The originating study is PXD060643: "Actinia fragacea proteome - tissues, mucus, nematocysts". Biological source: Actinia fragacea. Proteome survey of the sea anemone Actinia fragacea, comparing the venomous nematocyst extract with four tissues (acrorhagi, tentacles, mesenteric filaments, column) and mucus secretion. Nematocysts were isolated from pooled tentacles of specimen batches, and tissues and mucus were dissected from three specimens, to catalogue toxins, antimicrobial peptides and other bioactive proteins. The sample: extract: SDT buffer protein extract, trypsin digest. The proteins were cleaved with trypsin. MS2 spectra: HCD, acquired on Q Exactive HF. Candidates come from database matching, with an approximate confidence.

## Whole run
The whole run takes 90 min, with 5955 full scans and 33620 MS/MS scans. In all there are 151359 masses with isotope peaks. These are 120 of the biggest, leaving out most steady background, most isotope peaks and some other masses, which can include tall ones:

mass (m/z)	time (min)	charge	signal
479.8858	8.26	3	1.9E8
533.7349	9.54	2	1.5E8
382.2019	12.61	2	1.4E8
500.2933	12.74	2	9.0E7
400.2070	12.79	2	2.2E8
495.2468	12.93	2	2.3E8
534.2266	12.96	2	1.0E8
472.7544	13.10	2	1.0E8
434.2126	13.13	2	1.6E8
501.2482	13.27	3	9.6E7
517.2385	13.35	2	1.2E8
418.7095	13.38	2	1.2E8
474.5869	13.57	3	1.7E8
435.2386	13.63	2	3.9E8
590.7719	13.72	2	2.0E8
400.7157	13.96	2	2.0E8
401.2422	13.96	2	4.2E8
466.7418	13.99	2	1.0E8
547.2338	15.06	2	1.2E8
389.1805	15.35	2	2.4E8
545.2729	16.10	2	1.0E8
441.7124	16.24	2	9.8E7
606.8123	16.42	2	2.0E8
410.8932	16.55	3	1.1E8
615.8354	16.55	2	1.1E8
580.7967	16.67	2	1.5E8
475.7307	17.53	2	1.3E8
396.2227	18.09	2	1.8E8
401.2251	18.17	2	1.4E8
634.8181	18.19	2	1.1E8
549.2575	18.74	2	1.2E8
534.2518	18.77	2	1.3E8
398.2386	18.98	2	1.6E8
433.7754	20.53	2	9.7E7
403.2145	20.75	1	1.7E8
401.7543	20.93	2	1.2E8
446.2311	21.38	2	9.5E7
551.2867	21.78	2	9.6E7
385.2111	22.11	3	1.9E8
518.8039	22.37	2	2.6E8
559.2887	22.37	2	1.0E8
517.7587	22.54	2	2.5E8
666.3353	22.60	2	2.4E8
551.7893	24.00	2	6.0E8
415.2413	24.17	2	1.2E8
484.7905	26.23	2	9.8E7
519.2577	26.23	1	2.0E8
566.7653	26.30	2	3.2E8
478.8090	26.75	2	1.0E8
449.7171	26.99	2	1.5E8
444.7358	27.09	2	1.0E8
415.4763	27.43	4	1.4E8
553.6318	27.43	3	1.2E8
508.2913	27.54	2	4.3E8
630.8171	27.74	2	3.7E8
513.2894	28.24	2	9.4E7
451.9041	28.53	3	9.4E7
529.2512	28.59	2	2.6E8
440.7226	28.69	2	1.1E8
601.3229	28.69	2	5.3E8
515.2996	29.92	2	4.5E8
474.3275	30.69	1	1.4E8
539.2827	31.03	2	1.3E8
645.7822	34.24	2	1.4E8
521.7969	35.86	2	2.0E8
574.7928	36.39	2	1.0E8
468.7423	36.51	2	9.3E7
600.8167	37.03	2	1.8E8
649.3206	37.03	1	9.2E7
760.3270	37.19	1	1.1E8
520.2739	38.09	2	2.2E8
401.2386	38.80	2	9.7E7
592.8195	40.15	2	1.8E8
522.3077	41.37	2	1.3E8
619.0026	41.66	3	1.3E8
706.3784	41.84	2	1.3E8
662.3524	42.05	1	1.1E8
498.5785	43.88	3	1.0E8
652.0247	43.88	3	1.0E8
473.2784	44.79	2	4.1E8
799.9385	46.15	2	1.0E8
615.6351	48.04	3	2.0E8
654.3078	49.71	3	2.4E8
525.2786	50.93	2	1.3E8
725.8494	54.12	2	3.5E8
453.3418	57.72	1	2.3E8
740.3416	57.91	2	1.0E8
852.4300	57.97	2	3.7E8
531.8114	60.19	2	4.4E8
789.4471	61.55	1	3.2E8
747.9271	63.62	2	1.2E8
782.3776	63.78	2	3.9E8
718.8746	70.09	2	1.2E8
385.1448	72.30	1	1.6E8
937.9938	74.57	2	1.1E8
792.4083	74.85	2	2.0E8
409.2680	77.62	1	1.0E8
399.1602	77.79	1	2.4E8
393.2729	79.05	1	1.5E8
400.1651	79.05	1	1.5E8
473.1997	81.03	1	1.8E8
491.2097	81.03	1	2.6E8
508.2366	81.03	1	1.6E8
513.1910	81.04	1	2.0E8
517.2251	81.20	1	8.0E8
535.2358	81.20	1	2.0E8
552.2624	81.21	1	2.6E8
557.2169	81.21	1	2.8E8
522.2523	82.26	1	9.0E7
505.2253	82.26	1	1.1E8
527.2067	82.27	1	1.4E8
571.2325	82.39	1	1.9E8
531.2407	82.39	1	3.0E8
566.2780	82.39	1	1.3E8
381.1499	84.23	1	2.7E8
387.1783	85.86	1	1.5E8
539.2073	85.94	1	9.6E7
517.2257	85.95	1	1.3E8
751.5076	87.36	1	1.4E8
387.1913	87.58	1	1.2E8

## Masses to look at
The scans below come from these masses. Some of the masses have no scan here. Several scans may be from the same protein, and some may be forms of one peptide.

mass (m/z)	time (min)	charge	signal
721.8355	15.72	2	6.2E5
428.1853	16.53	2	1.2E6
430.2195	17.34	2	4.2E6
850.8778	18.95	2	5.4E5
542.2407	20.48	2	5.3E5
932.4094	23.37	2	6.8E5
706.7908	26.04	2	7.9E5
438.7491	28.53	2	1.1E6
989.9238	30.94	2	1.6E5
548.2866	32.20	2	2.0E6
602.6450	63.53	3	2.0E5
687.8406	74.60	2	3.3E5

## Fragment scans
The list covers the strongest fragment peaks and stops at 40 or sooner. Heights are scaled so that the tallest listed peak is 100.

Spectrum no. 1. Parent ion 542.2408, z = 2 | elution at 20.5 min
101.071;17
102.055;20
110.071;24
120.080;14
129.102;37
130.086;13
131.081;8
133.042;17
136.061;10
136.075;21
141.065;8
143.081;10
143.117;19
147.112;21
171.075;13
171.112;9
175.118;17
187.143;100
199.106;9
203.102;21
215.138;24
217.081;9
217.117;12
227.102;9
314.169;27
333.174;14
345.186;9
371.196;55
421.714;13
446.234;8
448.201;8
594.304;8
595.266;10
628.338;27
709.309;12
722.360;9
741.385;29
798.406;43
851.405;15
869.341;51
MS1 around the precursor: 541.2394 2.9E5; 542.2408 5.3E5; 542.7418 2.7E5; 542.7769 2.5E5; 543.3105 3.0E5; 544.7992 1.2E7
Explained peaks:
187.143,a2
869.341,y7
129.102,y1-H2O
215.138,b2
147.112,y1
102.055,imm E
133.042,imm C(cam)
333.174,y3
120.080,imm F
130.086,y1-NH3
709.309,y6
595.266,y5
448.201,y4
Likeliest peptide: TIC[+57.0215]NFDGEK
Posterior probability: 99%
Protein: Myb-like protein X (LOC116293919, A0A6P8HNM3, Actinia tenebrosa)

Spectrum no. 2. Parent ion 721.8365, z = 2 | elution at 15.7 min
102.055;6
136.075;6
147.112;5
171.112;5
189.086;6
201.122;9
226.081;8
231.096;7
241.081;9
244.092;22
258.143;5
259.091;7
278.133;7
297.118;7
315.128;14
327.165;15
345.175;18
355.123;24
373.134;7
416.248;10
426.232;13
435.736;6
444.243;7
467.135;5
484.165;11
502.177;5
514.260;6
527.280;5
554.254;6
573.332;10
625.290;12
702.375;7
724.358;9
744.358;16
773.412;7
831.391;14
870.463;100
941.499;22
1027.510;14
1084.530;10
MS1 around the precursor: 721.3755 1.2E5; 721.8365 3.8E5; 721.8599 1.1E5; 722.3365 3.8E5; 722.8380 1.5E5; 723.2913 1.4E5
Explained peaks:
870.463,y9
355.123,b3-H2O
244.092,internal EN
941.499,y10
315.128,internal NEA
484.165,b4-H2O
573.332,y6
241.081,b2-H2O
226.081,internal EN-H2O
702.375,y7
773.412,y8
231.096,a2
259.091,b2
297.118,internal NEA-H2O
373.134,b3
554.254,internal PAEGAQ
435.736,y9++
102.055,a1
502.177,b4
171.112,internal AV
147.112,y1
Likeliest peptide: EENEAPAEGAQAVK
Posterior probability: 99%
Protein: RNA helicase (LOC116303995, A0A6P8IRB1, Actinia tenebrosa)

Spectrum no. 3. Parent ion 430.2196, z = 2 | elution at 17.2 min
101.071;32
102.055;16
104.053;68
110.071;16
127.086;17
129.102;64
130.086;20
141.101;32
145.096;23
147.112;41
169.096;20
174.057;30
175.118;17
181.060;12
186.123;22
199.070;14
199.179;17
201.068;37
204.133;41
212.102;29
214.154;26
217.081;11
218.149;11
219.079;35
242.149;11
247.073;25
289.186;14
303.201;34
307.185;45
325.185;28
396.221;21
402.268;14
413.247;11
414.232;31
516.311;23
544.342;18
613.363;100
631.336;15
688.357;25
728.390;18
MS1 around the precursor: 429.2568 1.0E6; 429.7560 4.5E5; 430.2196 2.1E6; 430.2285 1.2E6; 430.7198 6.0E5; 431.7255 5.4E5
Explained peaks:
613.363,y6
104.053,imm M
129.102,y1-H2O
307.185,y6++
147.112,y1
219.079,a2
325.185,internal PNL
247.073,b2
516.311,y5
396.221,internal PNLA
130.086,y1-NH3
728.390,y7
289.186,y3
402.268,y4
218.149,y2
Likeliest peptide: MDPNLAAK
Posterior probability: 99%
Protein: GTP-binding nuclear protein (LOC116289667, A0A6P8HA70, Actinia tenebrosa)

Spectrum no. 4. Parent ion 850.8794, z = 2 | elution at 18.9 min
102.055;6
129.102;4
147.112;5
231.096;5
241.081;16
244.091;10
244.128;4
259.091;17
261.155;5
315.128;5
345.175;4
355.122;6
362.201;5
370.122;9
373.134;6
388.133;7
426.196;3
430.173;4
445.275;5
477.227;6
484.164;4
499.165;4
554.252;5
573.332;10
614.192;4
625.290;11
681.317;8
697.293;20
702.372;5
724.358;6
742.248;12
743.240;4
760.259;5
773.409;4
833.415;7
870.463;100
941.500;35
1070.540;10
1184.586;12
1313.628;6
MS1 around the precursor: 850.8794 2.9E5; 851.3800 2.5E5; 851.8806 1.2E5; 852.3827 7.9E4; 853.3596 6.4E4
Compared with scan 2, this peptide measures about 258.09 Da heavier. Shared peaks include scan 2's b2, y1, y6, y7, y8, y9 and y10. Moved by the same mass: scan 2's b4 to 760.259 (b6 here).
Explained peaks:
870.463,y9
941.500,y10
259.091,b2
241.081,b2-H2O
742.248,b6-H2O
1184.586,y12
244.091,internal EN
573.332,y6
1070.540,y11
370.122,b3-H2O
388.133,b3
102.055,a1
355.122,internal EEN-H2O
373.134,internal EEN
1313.628,y13
702.372,y7
554.252,internal PAEGAQ
147.112,y1
445.275,y4
231.096,a2
760.259,b6
315.128,internal NEA
614.192,b5-NH3
773.409,y8
129.102,y1-H2O
499.165,b4-H2O
426.196,internal PAEGA
Likeliest peptide: EEEENEAPAEGAQAVK
Posterior probability: 99%
Protein: RNA helicase (LOC116303995, A0A6P8IRB1, Actinia tenebrosa)

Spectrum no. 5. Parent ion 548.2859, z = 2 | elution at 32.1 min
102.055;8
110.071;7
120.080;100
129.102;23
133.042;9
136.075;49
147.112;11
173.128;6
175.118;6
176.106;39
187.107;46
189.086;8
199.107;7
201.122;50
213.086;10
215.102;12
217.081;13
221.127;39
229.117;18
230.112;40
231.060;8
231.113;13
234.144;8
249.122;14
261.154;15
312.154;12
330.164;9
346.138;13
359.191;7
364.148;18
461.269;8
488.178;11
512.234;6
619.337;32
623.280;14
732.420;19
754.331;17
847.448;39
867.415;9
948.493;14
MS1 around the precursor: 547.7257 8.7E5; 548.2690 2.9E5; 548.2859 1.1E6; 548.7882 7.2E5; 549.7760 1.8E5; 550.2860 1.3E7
Explained peaks:
120.080,imm F
201.122,internal SL
847.448,y8
221.127,a2
619.337,y6
129.102,y1-H2O
732.420,y7
364.148,b3
229.117,internal DL
261.154,y2
948.493,y9
249.122,b2
346.138,b3-H2O
217.081,internal TD
231.113,b2-H2O
312.154,internal TDL-H2O
147.112,y1
330.164,internal TDL
461.269,y4
189.086,internal TS
359.191,internal LGTS
173.128,internal SL-CO
Likeliest peptide: FTDLGTSLNK
Posterior probability: 99%
Protein: Myb-like protein X (LOC116293919, A0A6P8HNM3, Actinia tenebrosa)

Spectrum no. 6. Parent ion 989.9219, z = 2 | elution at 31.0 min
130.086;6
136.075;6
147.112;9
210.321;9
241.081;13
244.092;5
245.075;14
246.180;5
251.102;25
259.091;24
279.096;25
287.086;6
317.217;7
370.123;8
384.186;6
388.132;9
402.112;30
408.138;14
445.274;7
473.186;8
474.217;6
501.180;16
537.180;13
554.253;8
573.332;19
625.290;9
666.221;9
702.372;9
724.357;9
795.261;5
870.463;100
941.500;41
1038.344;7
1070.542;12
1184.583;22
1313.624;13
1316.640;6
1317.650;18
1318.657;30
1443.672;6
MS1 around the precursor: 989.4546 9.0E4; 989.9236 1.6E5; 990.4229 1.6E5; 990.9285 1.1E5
Compared with scan 4, the neutral mass is about 278.09 Da heavier. The peaks in common include scan 4's y4, y6, y7, y9, y10, y11, y12 and y13. Moved by the same mass: that scan's b2 to 537.180 (b4 here), b3 to 666.221 (b5 here), b6 to 1038.344 (b8 here).
Explained peaks:
870.463,y9
941.500,y10
251.102,a2
279.096,b2
259.091,internal EE
1184.583,y12
573.332,y6
408.138,b3
537.180,b4
241.081,internal EE-H2O
1313.624,y13
1070.542,y11
147.112,y1
702.372,y7
666.221,b5
388.132,internal EEE
370.123,internal EEE-H2O
554.253,internal PAEGAQ
317.217,y3
1038.344,b8
445.274,y4
130.086,y1-NH3
136.075,imm Y
795.261,b6
246.180,y2
244.092,internal EN
Likeliest peptide: DYEEEENEAPAEGAQAVK
Posterior probability: 99%
Protein: RNA helicase (LOC116303995, A0A6P8IRB1, Actinia tenebrosa)

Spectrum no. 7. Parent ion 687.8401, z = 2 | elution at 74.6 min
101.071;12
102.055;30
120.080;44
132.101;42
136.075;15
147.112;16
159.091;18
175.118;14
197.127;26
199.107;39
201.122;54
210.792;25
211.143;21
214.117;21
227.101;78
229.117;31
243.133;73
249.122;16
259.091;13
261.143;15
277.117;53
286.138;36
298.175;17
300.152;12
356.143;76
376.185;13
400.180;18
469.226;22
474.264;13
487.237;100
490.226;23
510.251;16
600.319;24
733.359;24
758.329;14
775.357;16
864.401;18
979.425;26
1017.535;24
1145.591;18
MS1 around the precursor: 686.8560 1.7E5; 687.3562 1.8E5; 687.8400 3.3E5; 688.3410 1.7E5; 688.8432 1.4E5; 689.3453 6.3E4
Explained peaks:
487.237,y4
356.143,internal PEE
243.133,y2-H2O
277.117,b2
120.080,imm F
132.101,y1
286.138,internal VGE
102.055,imm E
600.319,y5
490.226,b4
469.226,y4-H2O
400.180,internal NVGE
249.122,a2
775.357,b7
261.143,y2
758.329,b7-NH3
376.185,b3
300.152,internal GEL
Likeliest peptide: FEVNVGELPEEI
Posterior probability: 99%
Protein: RNA helicase (LOC116303995, A0A6P8IRB1, Actinia tenebrosa)

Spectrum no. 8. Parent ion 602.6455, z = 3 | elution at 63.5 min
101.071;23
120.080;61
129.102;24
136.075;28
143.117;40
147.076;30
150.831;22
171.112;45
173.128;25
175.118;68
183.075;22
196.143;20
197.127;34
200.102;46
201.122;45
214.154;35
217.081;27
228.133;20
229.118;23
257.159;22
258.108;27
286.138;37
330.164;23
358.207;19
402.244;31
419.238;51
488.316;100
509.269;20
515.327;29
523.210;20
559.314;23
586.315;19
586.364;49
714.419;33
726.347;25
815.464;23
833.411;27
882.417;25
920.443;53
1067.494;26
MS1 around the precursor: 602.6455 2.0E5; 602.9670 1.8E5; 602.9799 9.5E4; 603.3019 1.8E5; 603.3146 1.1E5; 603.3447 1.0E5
Explained peaks:
120.080,imm F
214.154,a2
1067.494,y9
726.347,y13++
882.417,y7
129.102,y1-H2O
101.071,a1
509.269,b5-H2O
Likeliest peptide: QILGDIVNAFKDDETK
Posterior probability: 60%
Protein: Myb-like protein X (LOC116293919, A0A6P8HNM3, Actinia tenebrosa), if the peptide is right

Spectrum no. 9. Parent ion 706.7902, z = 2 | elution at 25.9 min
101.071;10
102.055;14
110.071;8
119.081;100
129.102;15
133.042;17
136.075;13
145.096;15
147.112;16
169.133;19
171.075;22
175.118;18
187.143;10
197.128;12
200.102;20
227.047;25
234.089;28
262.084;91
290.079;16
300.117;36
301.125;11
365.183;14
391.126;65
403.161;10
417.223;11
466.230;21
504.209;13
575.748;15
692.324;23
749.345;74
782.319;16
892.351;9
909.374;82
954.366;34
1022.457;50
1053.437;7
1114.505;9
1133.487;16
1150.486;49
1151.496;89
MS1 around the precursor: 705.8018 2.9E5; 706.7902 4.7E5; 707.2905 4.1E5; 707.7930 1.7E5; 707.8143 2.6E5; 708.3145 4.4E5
Explained peaks:
262.084,b2
1151.496,y10
909.374,y8
749.345,y7
391.126,b3
1022.457,y9
234.089,a2
692.324,y6
466.230,y4
133.042,imm C(cam)
147.112,y1
290.079,internal C[+57.0215]E
1133.487,y10-H2O
129.102,y1-H2O
365.183,y3
102.055,imm E
504.209,b4
403.161,internal C[+57.0215]EL
892.351,y8-NH3
Likeliest peptide: TC[+57.0215]ELC[+57.0215]GPETSMK
Posterior probability: 99%
Protein: Uncharacterized protein LOC116291117 (LOC116291117, A0A6P8HCD2, Actinia tenebrosa)

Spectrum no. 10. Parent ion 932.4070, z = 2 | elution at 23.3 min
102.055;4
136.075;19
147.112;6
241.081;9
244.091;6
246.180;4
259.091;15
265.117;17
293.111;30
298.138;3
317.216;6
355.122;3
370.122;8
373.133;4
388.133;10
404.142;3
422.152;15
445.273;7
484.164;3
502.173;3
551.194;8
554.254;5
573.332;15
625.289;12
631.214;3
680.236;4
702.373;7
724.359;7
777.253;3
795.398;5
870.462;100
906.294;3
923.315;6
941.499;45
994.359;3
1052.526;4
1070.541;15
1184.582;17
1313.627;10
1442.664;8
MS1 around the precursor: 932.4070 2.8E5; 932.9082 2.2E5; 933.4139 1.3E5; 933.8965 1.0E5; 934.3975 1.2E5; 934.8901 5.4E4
Relative to scan 6, this peptide measures about 115.03 Da lighter. Shared peaks include scan 6's y4, y6, y7, y9, y10, y11, y12 and y13. Shifted by that mass: scan 6's b3 to 293.111 (b2 here), b4 to 422.152 (b3 here), b5 to 551.194 (b4 here), b6 to 680.236 (b5 here), b8 to 923.315 (b7 here).
Explained peaks:
870.462,y9
941.499,y10
293.111,b2
136.075,imm Y
1184.582,y12
265.117,a2
573.332,y6
422.152,b3
259.091,internal EE
1070.541,y11
388.133,internal EEE
1313.627,y13
241.081,internal EE-H2O
551.194,b4
1442.664,y14
370.122,internal EEE-H2O
445.273,y4
702.373,y7
244.091,internal EN
147.112,y1
923.315,b7
317.216,y3
554.254,internal PAEGAQ
246.180,y2
680.236,b5
1052.526,y11-H2O
102.055,imm E
373.133,internal EEN
404.142,b3-H2O
502.173,internal EEEN
298.138,internal EAP
994.359,b8
777.253,b6-NH3
355.122,internal EEN-H2O
906.294,b7-NH3
Likeliest peptide: YEEEENEAPAEGAQAVK
Posterior probability: 90%
Protein: RNA helicase (LOC116303995, A0A6P8IRB1, Actinia tenebrosa)

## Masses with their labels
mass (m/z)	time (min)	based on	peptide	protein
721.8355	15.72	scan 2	EENEAPAEGAQAVK	RNA helicase (A0A6P8IRB1)
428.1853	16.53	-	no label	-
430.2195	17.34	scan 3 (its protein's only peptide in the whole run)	MDPNLAAK	GTP-binding nuclear protein (A0A6P8HA70) (rests on one peptide)
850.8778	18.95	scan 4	EEEENEAPAEGAQAVK	RNA helicase (A0A6P8IRB1)
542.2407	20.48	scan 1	TIC[+57.0215]NFDGEK	Myb-like protein X (A0A6P8HNM3)
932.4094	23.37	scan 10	YEEEENEAPAEGAQAVK	RNA helicase (A0A6P8IRB1)
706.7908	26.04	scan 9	TC[+57.0215]ELC[+57.0215]GPETSMK	Uncharacterized protein LOC116291117 (A0A6P8HCD2)
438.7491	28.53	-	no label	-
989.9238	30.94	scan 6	DYEEEENEAPAEGAQAVK	RNA helicase (A0A6P8IRB1)
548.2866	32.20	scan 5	FTDLGTSLNK	Myb-like protein X (A0A6P8HNM3)
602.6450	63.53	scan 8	QILGDIVNAFKDDETK (uncertain)	Myb-like protein X (A0A6P8HNM3), if the peptide is right
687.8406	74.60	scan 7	FEVNVGELPEEI	RNA helicase (A0A6P8IRB1)

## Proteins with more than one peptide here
- Scans 1 and 5: 2 peptides of Myb-like protein X (LOC116293919, A0A6P8HNM3, Actinia tenebrosa). These scans cover residues 337-346 and 367-375 of its 577 residues. Scan 8 may belong here too.
- Scans 2, 4, 6, 7 and 10: 5 peptides of RNA helicase (LOC116303995, A0A6P8IRB1, Actinia tenebrosa). These scans cover residues 13-30 and 409-420 of its 430 residues.